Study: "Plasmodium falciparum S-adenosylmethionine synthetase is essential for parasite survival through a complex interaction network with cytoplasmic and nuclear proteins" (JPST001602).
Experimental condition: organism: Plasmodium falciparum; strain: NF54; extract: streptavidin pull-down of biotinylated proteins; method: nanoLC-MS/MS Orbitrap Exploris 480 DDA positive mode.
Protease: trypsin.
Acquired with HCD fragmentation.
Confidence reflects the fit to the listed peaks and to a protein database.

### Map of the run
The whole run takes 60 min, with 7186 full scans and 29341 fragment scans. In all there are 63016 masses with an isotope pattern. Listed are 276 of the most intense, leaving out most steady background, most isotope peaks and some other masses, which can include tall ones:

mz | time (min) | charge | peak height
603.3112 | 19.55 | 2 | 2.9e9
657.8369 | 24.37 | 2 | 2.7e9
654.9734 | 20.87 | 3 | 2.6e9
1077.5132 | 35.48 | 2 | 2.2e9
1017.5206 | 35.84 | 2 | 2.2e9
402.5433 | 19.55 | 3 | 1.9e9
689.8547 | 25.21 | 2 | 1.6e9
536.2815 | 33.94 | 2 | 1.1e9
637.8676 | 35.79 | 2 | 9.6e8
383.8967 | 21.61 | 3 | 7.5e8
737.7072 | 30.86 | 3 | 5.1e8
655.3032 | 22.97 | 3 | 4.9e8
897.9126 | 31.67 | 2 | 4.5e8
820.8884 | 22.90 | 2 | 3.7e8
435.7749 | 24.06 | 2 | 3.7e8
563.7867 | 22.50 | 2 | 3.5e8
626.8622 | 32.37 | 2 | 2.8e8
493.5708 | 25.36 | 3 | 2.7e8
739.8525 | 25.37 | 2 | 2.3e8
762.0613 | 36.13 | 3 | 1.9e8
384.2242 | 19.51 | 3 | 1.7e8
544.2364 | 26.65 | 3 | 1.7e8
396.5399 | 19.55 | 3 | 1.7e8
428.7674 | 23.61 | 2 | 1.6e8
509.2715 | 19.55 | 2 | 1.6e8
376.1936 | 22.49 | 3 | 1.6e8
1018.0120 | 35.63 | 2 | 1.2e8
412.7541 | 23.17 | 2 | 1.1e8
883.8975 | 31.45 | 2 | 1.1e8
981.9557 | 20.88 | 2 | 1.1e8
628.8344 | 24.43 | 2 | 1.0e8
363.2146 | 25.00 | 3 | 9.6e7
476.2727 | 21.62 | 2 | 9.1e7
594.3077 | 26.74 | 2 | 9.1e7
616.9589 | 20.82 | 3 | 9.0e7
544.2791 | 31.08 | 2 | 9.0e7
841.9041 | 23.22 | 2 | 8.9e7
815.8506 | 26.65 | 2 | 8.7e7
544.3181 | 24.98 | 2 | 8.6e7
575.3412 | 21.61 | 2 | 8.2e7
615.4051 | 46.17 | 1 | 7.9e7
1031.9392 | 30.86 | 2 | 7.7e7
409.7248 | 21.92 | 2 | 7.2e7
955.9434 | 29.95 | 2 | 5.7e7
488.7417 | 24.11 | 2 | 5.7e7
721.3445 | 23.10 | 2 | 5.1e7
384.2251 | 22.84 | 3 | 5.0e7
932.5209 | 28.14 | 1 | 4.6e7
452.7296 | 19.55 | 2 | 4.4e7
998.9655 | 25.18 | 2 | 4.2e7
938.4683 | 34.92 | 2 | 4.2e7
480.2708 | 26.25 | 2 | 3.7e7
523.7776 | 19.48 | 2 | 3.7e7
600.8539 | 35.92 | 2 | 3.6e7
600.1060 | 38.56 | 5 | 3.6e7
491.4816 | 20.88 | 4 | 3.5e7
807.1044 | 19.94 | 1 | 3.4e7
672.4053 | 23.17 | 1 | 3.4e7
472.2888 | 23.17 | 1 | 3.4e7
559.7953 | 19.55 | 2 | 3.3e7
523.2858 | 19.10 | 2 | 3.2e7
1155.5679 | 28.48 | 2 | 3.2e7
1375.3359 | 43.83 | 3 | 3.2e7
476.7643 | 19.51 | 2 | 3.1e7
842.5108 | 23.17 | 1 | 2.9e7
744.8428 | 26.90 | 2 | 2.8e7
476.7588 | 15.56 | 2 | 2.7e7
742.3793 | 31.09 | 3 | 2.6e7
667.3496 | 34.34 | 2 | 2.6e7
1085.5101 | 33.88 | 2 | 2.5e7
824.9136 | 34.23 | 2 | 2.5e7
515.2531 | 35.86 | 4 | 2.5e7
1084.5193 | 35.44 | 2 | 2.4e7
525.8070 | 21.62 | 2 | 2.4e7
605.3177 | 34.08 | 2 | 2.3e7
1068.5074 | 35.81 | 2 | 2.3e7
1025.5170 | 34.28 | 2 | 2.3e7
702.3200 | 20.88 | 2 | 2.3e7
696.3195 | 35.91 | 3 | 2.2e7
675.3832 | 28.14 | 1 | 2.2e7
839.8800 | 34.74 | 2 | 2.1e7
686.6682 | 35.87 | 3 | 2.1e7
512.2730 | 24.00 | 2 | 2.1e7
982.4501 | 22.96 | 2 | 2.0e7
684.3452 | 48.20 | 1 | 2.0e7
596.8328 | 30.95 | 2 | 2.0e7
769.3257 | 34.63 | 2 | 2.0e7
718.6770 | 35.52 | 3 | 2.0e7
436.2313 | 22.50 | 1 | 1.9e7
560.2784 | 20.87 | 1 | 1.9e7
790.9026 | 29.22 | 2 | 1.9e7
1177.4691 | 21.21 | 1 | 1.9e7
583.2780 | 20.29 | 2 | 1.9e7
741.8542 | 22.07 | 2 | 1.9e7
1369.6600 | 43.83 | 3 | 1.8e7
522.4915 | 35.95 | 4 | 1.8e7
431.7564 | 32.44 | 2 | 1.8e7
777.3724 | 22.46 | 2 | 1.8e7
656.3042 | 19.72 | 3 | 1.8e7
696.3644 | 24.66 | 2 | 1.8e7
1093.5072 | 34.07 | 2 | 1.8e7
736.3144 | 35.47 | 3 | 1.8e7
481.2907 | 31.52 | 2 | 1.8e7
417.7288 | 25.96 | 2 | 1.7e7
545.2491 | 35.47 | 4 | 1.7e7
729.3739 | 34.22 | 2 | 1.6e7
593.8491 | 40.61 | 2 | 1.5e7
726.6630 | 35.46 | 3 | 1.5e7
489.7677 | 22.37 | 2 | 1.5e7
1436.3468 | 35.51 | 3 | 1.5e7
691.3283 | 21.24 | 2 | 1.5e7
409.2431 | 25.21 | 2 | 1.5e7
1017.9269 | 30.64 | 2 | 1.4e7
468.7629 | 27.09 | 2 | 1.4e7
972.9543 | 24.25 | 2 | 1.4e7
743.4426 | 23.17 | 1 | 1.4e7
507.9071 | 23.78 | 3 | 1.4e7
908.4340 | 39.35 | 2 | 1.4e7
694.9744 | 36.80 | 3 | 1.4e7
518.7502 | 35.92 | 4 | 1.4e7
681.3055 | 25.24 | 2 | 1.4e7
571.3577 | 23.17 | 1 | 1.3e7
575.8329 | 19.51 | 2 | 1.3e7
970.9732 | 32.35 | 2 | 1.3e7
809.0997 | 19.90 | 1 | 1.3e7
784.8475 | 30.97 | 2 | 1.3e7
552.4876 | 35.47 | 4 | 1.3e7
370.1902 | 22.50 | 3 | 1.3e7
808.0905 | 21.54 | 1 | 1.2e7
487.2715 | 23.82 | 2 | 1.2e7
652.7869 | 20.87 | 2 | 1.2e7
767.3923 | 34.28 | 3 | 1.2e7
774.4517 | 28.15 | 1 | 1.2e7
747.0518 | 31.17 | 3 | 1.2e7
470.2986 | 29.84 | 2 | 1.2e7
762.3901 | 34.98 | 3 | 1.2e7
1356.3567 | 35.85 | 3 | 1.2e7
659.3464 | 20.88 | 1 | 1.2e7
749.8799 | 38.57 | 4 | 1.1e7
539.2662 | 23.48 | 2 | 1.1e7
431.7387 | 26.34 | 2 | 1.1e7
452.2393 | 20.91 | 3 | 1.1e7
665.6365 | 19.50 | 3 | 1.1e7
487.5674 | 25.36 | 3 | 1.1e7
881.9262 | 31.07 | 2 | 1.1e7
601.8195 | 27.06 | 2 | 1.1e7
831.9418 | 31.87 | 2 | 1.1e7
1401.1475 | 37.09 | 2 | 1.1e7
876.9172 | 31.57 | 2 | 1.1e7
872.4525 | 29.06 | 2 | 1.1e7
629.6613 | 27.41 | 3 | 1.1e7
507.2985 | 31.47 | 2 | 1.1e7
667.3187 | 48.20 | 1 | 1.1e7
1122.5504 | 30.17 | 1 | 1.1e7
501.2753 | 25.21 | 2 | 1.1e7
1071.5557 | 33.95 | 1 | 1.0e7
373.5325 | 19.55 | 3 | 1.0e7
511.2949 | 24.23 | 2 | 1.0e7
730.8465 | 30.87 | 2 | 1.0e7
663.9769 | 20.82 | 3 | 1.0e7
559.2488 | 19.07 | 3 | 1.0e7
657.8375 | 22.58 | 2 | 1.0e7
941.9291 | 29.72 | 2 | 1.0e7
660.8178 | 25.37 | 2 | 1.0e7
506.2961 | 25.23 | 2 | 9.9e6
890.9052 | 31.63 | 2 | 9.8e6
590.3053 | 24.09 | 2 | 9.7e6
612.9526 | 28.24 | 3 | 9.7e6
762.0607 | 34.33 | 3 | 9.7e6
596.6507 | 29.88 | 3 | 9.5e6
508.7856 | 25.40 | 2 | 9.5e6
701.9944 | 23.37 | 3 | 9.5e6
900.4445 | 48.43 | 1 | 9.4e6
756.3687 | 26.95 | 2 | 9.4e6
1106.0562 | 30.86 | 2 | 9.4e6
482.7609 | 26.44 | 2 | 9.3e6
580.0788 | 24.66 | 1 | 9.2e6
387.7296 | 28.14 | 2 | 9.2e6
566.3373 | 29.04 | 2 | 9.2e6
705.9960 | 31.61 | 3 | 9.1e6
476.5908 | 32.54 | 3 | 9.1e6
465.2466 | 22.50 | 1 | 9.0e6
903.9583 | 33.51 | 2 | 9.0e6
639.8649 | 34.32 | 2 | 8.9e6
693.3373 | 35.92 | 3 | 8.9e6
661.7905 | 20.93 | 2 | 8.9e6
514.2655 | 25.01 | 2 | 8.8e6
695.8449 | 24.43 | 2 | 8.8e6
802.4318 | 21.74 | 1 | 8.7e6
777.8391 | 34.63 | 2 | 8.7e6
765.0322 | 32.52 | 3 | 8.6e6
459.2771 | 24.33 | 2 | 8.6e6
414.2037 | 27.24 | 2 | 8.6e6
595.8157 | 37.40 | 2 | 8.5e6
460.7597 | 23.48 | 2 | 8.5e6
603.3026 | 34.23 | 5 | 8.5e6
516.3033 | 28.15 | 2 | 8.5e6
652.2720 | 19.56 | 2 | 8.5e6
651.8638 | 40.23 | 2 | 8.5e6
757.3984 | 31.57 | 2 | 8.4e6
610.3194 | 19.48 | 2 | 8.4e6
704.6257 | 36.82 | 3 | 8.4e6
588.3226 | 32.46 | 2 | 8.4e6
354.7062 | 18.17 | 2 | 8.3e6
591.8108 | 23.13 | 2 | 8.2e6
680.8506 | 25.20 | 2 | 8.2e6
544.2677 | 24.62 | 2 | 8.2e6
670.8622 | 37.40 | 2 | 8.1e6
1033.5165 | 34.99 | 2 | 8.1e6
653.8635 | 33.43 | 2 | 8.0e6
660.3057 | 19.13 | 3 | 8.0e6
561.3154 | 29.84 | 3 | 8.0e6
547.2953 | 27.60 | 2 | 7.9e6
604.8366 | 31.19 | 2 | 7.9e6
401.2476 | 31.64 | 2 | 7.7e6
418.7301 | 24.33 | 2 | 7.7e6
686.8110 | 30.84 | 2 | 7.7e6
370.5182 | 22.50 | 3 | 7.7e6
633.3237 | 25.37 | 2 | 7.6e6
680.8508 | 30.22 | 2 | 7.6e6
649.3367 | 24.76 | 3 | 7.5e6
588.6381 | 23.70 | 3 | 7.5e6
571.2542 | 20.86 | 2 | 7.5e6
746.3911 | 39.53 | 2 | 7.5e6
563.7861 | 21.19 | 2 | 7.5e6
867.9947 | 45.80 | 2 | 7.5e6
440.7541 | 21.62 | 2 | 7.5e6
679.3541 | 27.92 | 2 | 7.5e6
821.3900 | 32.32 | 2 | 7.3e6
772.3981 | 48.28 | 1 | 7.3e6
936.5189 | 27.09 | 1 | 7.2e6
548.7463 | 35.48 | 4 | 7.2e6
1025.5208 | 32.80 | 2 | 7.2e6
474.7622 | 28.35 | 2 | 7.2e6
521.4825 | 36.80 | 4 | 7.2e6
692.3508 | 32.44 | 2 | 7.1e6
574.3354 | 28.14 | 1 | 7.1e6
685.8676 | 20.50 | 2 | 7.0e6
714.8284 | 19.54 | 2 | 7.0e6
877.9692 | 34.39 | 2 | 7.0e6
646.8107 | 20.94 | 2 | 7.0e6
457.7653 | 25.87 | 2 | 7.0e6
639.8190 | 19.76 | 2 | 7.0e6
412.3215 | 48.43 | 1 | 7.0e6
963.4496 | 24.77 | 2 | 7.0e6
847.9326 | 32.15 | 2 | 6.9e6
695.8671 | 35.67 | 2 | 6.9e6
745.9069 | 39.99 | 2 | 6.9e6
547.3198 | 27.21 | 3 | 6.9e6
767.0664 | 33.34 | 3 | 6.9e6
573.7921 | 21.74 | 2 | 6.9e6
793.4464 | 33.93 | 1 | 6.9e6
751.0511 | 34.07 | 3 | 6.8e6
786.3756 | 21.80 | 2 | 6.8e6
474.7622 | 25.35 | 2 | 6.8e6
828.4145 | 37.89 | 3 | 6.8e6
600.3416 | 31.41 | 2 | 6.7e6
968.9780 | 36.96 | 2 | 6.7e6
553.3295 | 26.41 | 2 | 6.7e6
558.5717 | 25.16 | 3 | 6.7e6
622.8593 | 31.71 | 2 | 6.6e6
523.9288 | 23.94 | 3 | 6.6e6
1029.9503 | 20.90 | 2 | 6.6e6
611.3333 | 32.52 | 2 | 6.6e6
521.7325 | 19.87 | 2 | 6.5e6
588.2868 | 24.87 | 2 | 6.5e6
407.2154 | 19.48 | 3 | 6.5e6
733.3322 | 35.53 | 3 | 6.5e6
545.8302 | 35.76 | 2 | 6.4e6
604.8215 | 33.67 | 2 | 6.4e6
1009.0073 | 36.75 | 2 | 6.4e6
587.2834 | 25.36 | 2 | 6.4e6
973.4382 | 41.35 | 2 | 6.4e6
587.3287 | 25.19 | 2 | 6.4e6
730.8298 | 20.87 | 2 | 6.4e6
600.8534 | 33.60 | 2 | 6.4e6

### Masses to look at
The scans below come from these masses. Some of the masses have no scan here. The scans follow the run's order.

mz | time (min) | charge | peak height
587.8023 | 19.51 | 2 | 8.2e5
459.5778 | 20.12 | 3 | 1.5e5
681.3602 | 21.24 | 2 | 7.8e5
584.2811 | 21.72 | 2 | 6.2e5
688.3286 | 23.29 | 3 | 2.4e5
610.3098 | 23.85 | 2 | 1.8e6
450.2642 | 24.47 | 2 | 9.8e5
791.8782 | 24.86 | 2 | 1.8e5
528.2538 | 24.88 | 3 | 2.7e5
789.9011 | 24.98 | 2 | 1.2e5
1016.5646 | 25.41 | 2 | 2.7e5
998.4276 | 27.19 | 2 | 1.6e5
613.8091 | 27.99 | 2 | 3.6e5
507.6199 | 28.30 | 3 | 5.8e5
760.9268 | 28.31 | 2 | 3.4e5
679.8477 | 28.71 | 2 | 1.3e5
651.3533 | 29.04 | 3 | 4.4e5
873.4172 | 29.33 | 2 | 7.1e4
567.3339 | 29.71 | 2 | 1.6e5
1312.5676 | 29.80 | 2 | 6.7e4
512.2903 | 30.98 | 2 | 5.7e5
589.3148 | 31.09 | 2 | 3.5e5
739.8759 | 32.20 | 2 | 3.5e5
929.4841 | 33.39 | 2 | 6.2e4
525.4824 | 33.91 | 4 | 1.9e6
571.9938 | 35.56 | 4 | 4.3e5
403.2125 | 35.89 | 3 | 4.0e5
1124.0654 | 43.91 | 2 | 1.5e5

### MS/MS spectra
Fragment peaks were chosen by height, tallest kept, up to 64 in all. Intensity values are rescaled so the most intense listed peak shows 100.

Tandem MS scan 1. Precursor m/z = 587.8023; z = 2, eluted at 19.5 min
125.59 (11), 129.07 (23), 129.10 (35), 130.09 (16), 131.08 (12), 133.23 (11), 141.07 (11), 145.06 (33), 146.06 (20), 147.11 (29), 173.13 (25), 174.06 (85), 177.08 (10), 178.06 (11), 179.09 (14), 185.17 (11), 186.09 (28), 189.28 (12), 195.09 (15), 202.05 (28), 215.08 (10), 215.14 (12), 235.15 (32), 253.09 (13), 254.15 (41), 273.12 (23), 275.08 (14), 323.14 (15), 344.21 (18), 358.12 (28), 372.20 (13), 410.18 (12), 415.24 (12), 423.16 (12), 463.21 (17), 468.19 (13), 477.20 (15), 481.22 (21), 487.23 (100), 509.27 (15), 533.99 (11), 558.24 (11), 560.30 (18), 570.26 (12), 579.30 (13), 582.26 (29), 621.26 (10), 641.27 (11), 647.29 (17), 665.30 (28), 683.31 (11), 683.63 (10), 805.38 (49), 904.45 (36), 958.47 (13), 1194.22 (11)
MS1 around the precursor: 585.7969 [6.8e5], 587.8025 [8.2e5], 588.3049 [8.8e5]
Peak identities: no ion series assigned
Likeliest peptide: no reliable match

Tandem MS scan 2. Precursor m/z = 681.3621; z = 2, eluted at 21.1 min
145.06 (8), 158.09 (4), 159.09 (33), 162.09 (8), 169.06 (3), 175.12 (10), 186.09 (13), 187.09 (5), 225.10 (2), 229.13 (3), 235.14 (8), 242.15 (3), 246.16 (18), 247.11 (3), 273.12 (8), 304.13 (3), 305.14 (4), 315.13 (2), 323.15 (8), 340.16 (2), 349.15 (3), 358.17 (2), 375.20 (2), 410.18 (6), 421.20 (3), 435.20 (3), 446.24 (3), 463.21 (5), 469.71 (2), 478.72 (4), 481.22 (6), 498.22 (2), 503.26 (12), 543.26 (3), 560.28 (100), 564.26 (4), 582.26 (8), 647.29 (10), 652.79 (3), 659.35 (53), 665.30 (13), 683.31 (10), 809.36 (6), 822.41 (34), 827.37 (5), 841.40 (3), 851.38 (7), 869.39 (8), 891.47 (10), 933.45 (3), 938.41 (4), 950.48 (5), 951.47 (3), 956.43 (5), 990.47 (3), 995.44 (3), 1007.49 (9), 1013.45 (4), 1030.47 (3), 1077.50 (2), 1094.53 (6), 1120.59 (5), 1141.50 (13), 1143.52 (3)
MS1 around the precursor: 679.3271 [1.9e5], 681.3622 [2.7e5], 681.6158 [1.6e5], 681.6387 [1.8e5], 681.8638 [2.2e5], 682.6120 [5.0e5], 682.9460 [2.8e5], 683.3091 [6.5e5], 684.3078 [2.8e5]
Peak identities: no ion series assigned
Likeliest peptide: unassigned

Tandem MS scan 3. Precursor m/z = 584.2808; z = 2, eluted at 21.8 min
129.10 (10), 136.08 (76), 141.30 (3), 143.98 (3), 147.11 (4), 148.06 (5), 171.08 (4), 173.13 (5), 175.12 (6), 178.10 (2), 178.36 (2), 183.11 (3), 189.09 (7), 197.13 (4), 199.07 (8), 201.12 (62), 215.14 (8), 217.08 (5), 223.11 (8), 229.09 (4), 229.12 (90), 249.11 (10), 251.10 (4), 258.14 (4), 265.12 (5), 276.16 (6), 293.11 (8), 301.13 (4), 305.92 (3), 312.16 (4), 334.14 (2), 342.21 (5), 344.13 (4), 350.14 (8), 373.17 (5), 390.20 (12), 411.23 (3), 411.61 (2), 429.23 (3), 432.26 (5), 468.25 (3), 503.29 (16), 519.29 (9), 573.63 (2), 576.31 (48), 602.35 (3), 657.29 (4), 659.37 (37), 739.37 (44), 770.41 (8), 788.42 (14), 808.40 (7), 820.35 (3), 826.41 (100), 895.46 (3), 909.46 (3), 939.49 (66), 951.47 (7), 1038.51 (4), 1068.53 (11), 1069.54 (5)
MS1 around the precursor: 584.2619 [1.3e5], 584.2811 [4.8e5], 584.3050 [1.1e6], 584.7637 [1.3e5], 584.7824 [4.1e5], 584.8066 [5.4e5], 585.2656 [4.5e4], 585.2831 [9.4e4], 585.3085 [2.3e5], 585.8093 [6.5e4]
Peak identities: 147.11 [y1], 276.16 [y2], 390.20 [y3], 503.29 [y4], 602.35 [y5], 659.37 [y6], 788.42 [y7], 951.47 [y8], 1038.51 [y9], 217.08 [b2], 129.10 [y1-H2O], 258.14 [y2-H2O], 373.17 [y3-NH3], 770.41 [y7-H2O], 199.07 [b2-H2O], 189.09 [a2], 350.14 [internal-YEG], 136.08 [imm(Y)]
Likeliest peptide: ESYEGVLNEK [confident]
Another precursor seems to contribute: VEISYGSGTVR/2 at m/z 584.31, with 175.12 [y1], 229.12 [b2], 429.23 [b4], 432.26 [y4], 519.29 [y5], 576.31 [y6], 739.37 [y7], 826.41 [y8], 939.49 [y9]

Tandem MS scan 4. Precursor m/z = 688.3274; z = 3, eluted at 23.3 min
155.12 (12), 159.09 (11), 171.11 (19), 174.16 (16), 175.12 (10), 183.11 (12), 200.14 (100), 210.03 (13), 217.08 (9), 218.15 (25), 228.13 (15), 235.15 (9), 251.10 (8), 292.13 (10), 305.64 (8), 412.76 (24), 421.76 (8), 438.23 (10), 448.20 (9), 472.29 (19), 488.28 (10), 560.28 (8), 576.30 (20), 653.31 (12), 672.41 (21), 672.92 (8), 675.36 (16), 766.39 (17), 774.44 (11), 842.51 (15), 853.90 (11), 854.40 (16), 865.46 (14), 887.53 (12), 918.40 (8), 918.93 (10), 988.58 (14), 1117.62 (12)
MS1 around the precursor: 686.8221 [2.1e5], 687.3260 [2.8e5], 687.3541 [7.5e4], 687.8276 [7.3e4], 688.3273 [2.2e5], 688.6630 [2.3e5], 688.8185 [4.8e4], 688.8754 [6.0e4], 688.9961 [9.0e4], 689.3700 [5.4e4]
Peak identities: 218.15 [y2], 448.20 [y4], 576.30 [y5], 675.36 [y6], 774.44 [y7], 887.53 [y8], 988.58 [y9], 1117.62 [y10], 853.90 [y15²⁺], 228.13 [b2], 200.14 [a2], 854.40 [y15²⁺ 13C]
Likeliest peptide: NIETDDEEETLVVKDDAK [confident]

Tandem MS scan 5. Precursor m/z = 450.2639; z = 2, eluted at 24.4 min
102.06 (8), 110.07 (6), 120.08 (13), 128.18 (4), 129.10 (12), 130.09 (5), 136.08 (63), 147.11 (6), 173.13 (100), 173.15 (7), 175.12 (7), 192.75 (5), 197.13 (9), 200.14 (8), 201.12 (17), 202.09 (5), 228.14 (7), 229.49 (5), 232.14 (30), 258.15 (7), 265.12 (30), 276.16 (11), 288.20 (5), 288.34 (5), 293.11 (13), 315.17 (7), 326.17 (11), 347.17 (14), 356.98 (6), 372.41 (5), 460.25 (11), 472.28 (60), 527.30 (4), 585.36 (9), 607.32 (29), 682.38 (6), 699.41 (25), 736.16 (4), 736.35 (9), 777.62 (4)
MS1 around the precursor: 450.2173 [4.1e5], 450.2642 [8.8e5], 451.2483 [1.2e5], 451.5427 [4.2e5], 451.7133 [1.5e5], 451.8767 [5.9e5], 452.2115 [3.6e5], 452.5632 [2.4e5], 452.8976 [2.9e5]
Peak identities: 147.11 [y1], 276.16 [y2], 472.28 [y4], 585.36 [y5], 699.41 [y6], 201.12 [b2], 315.17 [b3], 129.10 [y1-H2O], 130.09 [y1-NH3], 258.15 [y2-H2O], 682.38 [y6-NH3], 173.13 [a2], 197.13 [internal-PV], 200.14 [internal-LN-CO], 228.14 [internal-LN], 326.17 [internal-PVE], 102.06 [imm(E)]
Likeliest peptide: SLNIPVEK [confident]

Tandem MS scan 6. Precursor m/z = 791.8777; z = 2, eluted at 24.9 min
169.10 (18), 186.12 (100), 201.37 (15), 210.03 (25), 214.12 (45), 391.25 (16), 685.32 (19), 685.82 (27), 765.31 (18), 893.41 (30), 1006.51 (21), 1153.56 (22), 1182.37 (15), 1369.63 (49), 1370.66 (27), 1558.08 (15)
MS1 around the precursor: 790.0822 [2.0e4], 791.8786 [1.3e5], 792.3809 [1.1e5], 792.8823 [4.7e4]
Peak identities: 765.31 [y6], 893.41 [y7], 1153.56 [y9], 1369.63 [y11], 685.32 [y11²⁺], 214.12 [b2], 186.12 [a2], 685.82 [y11²⁺ 13C]
Likeliest peptide: NVSEFLKDENMEK [fairly confident]

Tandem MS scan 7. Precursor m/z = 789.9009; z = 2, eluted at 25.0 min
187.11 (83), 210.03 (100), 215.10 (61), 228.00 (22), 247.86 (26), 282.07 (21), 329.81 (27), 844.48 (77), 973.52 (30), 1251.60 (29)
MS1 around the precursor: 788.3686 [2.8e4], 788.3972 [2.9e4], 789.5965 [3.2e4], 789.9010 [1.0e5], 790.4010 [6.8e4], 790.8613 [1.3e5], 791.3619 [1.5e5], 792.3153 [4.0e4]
Peak identities: 844.48 [y7], 973.52 [y8], 1251.60 [y10], 215.10 [b2], 187.11 [a2]
Likeliest peptide: DVLDYEPTKEEIK [fairly confident]

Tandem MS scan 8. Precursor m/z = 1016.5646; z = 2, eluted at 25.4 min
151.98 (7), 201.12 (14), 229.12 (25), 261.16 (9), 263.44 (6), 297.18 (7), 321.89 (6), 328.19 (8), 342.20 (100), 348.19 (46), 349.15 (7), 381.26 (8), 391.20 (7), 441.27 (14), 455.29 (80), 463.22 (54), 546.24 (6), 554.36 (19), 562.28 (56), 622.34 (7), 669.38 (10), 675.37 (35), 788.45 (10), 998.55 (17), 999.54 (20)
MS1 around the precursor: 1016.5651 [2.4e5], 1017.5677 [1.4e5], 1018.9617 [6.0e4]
Peak identities: no ion series assigned
Likeliest peptide: unidentified

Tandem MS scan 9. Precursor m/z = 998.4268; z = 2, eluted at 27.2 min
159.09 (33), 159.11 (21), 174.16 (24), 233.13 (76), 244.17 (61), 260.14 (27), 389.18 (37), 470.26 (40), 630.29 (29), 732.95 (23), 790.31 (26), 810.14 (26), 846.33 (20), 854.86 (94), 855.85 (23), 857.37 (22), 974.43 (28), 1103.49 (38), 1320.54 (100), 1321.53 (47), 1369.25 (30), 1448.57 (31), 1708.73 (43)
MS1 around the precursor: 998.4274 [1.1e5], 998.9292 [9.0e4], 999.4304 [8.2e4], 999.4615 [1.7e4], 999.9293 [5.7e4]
Peak identities: 244.17 [y2], 470.26 [y4], 630.29 [y5], 790.31 [y6], 974.43 [y8], 1103.49 [y9], 1320.54 [y11], 1708.73 [y14], 854.86 [y14²⁺], 846.33 [y14-NH3²⁺], 260.14 [a2], 389.18 [internal-PYQ], 159.09 [imm(W)]
Likeliest peptide: WTPYQGC(+57.02)EALC(+57.02)C(+57.02)PEPK [confident]

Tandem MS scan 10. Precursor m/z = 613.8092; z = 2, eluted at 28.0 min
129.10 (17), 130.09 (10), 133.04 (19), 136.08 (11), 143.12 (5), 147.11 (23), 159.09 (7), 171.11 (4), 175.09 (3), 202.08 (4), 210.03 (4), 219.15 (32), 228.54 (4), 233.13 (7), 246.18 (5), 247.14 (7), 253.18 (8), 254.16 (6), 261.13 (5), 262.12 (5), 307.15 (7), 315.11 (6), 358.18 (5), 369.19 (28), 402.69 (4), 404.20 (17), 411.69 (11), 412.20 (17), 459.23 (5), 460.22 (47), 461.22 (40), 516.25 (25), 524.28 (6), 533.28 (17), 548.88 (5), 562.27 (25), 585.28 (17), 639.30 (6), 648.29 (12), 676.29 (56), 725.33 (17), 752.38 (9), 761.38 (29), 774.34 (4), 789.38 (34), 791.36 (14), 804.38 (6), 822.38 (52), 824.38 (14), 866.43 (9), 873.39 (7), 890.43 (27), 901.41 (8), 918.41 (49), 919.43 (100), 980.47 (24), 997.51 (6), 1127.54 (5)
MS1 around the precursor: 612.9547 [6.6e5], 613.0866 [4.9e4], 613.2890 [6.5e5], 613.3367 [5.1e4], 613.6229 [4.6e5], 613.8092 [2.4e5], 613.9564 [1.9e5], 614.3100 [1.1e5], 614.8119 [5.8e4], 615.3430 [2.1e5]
Peak identities: 147.11 [y1], 246.18 [y2], 524.28 [y4], 639.30 [y5], 752.38 [y6], 866.43 [y7], 980.47 [y8], 1127.54 [y9], 247.14 [b2], 129.10 [y1-H2O], 130.09 [y1-NH3], 219.15 [a2], 136.08 [imm(Y)]
Likeliest peptide: VFNNIDDYVK [confident]

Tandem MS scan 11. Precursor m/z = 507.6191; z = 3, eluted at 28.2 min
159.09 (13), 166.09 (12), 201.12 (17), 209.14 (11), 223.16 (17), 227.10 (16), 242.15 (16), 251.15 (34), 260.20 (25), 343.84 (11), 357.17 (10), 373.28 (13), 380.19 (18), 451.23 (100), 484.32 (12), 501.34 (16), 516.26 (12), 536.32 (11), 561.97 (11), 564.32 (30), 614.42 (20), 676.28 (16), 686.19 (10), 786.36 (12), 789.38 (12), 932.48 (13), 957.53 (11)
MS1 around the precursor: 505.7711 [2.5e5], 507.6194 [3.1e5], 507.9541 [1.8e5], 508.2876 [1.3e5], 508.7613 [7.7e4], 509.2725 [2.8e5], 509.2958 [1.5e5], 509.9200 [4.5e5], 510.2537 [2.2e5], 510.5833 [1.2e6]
Peak identities: 260.20 [y2], 373.28 [y3], 501.34 [y4], 614.42 [y5], 957.53 [y8], 251.15 [b2], 380.19 [b3], 451.23 [b4], 564.32 [b5], 484.32 [y4-NH3], 223.16 [a2], 536.32 [a5], 242.15 [internal-IQ]
Likeliest peptide: HIEAINNDIQIIK [confident]

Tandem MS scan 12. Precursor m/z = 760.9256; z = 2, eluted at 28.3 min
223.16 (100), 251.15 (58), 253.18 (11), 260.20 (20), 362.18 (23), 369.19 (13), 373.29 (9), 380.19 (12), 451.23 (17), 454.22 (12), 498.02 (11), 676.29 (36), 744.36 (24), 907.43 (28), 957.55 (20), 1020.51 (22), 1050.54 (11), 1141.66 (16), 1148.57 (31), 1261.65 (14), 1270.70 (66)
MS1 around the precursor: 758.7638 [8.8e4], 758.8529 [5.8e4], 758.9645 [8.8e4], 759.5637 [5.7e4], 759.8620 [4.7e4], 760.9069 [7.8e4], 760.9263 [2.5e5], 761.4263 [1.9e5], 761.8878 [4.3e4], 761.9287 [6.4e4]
The same neutral mass as scan 11, at another charge and at about the same time. Recurring here: that scan's b2, b3, b4, y2, y3 and y8.
Peak identities: 260.20 [y2], 373.29 [y3], 957.55 [y8], 1141.66 [y10], 1270.70 [y11], 251.15 [b2], 380.19 [b3], 451.23 [b4], 907.43 [b8], 454.22 [b8²⁺], 1020.51 [b9], 1148.57 [b10], 1261.65 [b11], 362.18 [b3-H2O], 223.16 [a2]
Likeliest peptide: HIEAINNDIQIIK [confident]

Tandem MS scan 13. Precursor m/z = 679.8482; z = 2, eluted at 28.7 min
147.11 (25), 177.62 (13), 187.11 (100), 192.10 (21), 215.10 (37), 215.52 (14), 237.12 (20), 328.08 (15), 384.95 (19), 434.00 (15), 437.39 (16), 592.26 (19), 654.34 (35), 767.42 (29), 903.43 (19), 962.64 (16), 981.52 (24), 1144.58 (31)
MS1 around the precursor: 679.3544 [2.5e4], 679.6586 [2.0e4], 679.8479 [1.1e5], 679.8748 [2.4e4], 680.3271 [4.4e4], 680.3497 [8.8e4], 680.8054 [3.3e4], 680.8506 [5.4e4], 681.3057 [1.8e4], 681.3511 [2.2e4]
Peak identities: 147.11 [y1], 654.34 [y5], 767.42 [y6], 981.52 [y8], 1144.58 [y9], 215.10 [b2], 592.26 [b5], 187.11 [a2]
Likeliest peptide: DVYDVLTDYKK [confident]

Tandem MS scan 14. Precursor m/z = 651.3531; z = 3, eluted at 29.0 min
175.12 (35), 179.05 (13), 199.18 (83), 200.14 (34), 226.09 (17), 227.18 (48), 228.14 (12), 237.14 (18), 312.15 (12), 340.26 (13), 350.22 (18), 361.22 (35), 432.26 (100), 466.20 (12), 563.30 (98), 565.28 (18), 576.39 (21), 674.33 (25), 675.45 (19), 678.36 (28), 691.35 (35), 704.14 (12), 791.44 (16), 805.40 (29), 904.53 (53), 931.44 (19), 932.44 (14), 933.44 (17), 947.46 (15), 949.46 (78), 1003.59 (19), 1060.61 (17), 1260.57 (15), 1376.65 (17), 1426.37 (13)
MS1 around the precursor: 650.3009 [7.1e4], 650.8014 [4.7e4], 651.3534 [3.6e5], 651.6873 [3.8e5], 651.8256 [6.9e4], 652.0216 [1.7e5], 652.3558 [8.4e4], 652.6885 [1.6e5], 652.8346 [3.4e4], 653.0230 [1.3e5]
Peak identities: 175.12 [y1], 361.22 [y3], 432.26 [y4], 563.30 [y5], 691.35 [y6], 805.40 [y7], 949.46 [y9], 1376.65 [y13], 227.18 [b2], 340.26 [b3], 576.39 [b5], 675.45 [b6], 904.53 [b8], 1003.59 [b9], 1060.61 [b10], 674.33 [y6-NH3], 931.44 [y9-H2O], 932.44 [y9-NH3], 1260.57 [y12-NH3], 199.18 [a2], 237.14 [internal-VH], 350.22 [internal-IVH], 466.20 [internal-HVDN], 933.44 [y9-NH3 13C]
Likeliest peptide: ILIVHVDNVGSNQMASVR [confident]

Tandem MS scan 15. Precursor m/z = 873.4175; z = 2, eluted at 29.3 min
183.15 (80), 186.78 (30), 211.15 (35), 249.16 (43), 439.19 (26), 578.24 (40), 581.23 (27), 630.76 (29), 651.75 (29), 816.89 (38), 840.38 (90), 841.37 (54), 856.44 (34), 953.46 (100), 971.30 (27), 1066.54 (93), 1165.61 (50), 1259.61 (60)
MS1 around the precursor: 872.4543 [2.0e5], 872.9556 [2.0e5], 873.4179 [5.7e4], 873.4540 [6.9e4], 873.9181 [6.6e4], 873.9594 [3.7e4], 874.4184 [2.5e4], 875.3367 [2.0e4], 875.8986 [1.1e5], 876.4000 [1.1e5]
Peak identities: 578.24 [y5], 840.38 [y7], 953.46 [y8], 1066.54 [y9], 1165.61 [y10], 581.23 [b5]
Likeliest peptide: YSNSEVIIYVGC(+57.02)GER [fairly confident]

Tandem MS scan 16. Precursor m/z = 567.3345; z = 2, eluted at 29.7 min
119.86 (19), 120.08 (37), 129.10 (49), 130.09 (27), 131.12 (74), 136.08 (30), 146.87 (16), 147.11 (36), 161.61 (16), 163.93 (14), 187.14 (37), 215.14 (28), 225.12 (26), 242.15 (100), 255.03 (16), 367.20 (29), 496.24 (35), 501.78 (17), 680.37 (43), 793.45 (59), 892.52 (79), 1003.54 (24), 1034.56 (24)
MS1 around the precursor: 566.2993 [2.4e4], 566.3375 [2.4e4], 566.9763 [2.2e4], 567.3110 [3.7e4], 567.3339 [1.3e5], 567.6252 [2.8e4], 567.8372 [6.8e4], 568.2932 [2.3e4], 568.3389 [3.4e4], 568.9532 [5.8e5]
Peak identities: 147.11 [y1], 367.20 [y3], 496.24 [y4], 680.37 [y6], 793.45 [y7], 892.52 [y8], 242.15 [b2], 129.10 [y1-H2O], 130.09 [y1-NH3], 1003.54 [y9-NH3], 501.78 [y9-H2O²⁺], 225.12 [b2-NH3], 136.08 [imm(Y)]
Likeliest peptide: LQVLIAEGYK [confident]

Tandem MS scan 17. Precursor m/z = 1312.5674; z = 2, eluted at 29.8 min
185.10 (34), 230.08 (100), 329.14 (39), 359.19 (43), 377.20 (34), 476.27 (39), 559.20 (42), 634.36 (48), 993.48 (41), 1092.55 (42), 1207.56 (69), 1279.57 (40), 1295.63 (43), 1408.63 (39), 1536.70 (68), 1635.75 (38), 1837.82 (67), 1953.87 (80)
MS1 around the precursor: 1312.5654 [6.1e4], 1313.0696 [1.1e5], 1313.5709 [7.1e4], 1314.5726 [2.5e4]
Peak identities: 377.20 [y3], 476.27 [y4], 993.48 [y9], 1092.55 [y10], 1207.56 [y11], 1536.70 [y14], 1635.75 [y15], 1837.82 [y17], 230.08 [b2], 329.14 [b3], 559.20 [b5], 359.19 [y3-H2O]
Likeliest peptide: N(+0.98)NVDDLDSDVEEADVTEESAVETK [tentative] / NN(+0.98)VDDLDSDVEEADVTEESAVETK [doubtful]
Localization is not certain.

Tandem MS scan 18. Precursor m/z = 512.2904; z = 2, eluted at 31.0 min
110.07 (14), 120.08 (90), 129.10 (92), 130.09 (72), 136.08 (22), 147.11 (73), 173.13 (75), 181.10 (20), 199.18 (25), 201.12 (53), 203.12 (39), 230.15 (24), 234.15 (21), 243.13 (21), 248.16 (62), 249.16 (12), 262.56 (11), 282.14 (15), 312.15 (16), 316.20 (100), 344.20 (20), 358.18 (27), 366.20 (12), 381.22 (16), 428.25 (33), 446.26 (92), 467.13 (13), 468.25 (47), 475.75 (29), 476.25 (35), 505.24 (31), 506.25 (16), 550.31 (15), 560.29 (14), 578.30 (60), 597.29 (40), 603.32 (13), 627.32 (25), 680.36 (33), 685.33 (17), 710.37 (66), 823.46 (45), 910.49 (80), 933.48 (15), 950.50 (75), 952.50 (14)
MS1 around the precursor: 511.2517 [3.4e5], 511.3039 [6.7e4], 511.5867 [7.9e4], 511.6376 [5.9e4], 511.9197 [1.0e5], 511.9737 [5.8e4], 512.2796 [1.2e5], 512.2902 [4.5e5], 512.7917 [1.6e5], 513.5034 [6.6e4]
Peak identities: 147.11 [y1], 234.15 [y2], 381.22 [y3], 468.25 [y4], 597.29 [y5], 710.37 [y6], 823.46 [y7], 910.49 [y8], 201.12 [b2], 129.10 [y1-H2O], 130.09 [y1-NH3], 173.13 [a2], 120.08 [imm(F)]
Likeliest peptide: ISIIESFSK [confident]

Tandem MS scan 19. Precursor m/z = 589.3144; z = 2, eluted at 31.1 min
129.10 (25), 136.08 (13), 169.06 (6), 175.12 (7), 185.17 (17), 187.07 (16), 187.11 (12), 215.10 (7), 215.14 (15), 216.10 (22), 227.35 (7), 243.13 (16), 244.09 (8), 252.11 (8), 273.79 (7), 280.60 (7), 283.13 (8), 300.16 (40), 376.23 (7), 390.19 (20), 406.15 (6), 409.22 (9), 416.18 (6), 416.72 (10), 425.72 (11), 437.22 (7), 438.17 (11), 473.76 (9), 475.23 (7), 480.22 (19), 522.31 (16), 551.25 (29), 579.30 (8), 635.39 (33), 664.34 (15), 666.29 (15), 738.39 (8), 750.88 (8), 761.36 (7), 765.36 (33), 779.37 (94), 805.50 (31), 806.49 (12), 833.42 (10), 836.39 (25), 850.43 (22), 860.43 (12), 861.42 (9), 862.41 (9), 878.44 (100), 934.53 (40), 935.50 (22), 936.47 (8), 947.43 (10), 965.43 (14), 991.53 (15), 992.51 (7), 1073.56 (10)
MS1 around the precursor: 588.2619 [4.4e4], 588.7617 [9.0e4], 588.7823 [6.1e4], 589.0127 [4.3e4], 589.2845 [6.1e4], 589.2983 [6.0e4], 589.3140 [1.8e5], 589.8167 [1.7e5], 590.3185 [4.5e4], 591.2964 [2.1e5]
Peak identities: 175.12 [y1], 522.31 [y4], 635.39 [y5], 805.50 [y7], 934.53 [y8], 244.09 [b2], 216.10 [a2]
Likeliest peptide: NEEGILFVTR [confident]

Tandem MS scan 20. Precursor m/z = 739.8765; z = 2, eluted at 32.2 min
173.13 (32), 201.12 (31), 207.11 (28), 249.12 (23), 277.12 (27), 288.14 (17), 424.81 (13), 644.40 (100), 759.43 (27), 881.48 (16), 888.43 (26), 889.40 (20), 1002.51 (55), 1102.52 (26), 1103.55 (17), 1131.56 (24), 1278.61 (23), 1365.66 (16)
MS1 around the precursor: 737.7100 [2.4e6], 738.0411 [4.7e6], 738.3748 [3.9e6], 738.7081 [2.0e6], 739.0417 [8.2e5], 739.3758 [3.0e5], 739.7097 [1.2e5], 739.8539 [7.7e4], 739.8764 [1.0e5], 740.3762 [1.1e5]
Peak identities: 644.40 [y6], 759.43 [y7], 1002.51 [y9], 1131.56 [y10], 1278.61 [y11], 1365.66 [y12], 201.12 [b2], 173.13 [a2], 249.12 [internal-FE-CO], 277.12 [internal-FE]
Likeliest peptide: ISFENEDPSSLLK [confident]

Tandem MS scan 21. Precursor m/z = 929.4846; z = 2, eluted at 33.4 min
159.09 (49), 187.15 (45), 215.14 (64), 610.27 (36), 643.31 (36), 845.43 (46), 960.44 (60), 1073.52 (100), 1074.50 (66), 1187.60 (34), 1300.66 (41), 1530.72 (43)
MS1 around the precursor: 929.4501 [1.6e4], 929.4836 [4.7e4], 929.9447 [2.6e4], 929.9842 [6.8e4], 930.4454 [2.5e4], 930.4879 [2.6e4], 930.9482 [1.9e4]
Peak identities: 845.43 [y7], 960.44 [y8], 1073.52 [y9], 1300.66 [y11], 1530.72 [y13], 215.14 [b2], 187.15 [a2]
Likeliest peptide: TLLTENIIDEENNAIR [fairly confident]

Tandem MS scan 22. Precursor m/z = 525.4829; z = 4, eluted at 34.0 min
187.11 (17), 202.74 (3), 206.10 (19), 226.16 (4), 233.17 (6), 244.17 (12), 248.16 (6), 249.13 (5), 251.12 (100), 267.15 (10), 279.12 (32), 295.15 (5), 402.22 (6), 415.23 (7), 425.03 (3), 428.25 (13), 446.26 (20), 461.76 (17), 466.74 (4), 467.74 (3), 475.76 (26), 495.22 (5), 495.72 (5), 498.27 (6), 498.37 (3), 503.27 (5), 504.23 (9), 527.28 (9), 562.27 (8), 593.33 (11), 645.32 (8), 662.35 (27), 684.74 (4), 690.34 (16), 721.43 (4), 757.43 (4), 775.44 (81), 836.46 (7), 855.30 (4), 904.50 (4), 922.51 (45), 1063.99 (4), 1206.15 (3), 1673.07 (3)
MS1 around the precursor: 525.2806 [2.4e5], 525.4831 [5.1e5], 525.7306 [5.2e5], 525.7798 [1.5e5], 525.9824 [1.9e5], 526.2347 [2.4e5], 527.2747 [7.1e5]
Peak identities: no ion series assigned
Likeliest peptide: none found

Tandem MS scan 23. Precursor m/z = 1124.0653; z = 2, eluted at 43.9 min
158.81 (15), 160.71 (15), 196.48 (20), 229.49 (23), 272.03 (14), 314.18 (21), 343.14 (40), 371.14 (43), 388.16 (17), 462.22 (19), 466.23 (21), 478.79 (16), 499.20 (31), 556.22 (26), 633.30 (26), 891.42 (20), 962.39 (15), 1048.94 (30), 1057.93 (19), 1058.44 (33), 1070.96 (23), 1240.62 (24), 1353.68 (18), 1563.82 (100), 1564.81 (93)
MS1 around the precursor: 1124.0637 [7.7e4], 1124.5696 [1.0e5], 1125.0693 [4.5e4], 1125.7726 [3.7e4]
Peak identities: 466.23 [y4], 1353.68 [y12], 1563.82 [y14], 371.14 [b3], 499.20 [b4], 556.22 [b5], 343.14 [a3], 314.18 [internal-QGK]
Likeliest peptide: C(+57.02)N(-17.03)LQGKPIITATQMLESMTK [doubtful] / C(+57.02)NLQ(-17.03)GKPIITATQMLESMTK [doubtful]
Localization is not certain.

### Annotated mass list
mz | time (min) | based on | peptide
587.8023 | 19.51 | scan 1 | unknown
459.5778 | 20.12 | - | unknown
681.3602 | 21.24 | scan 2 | unknown
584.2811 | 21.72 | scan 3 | ESYEGVLNEK
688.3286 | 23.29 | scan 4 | NIETDDEEETLVVKDDAK
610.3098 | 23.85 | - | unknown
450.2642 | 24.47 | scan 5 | SLNIPVEK
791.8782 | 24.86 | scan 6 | NVSEFLKDENMEK
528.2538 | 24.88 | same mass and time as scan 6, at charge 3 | NVSEFLKDENMEK
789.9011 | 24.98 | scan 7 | DVLDYEPTKEEIK
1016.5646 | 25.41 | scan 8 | unknown
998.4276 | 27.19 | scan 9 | WTPYQGC(+57.02)EALC(+57.02)C(+57.02)PEPK
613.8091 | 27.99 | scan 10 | VFNNIDDYVK
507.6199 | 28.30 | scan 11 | HIEAINNDIQIIK
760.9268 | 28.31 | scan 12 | HIEAINNDIQIIK
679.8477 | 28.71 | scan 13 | DVYDVLTDYKK
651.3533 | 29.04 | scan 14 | ILIVHVDNVGSNQMASVR
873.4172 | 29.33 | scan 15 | YSNSEVIIYVGC(+57.02)GER
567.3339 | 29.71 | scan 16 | LQVLIAEGYK
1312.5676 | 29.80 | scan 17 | N(+0.98)NVDDLDSDVEEADVTEESAVETK (site uncertain)
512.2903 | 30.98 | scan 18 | ISIIESFSK
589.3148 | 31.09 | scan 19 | NEEGILFVTR
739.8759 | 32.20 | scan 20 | ISFENEDPSSLLK
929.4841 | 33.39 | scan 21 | TLLTENIIDEENNAIR
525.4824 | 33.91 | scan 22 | unknown
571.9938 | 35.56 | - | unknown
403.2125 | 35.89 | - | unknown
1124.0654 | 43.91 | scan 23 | C(+57.02)N(-17.03)LQGKPIITATQMLESMTK (only a guess)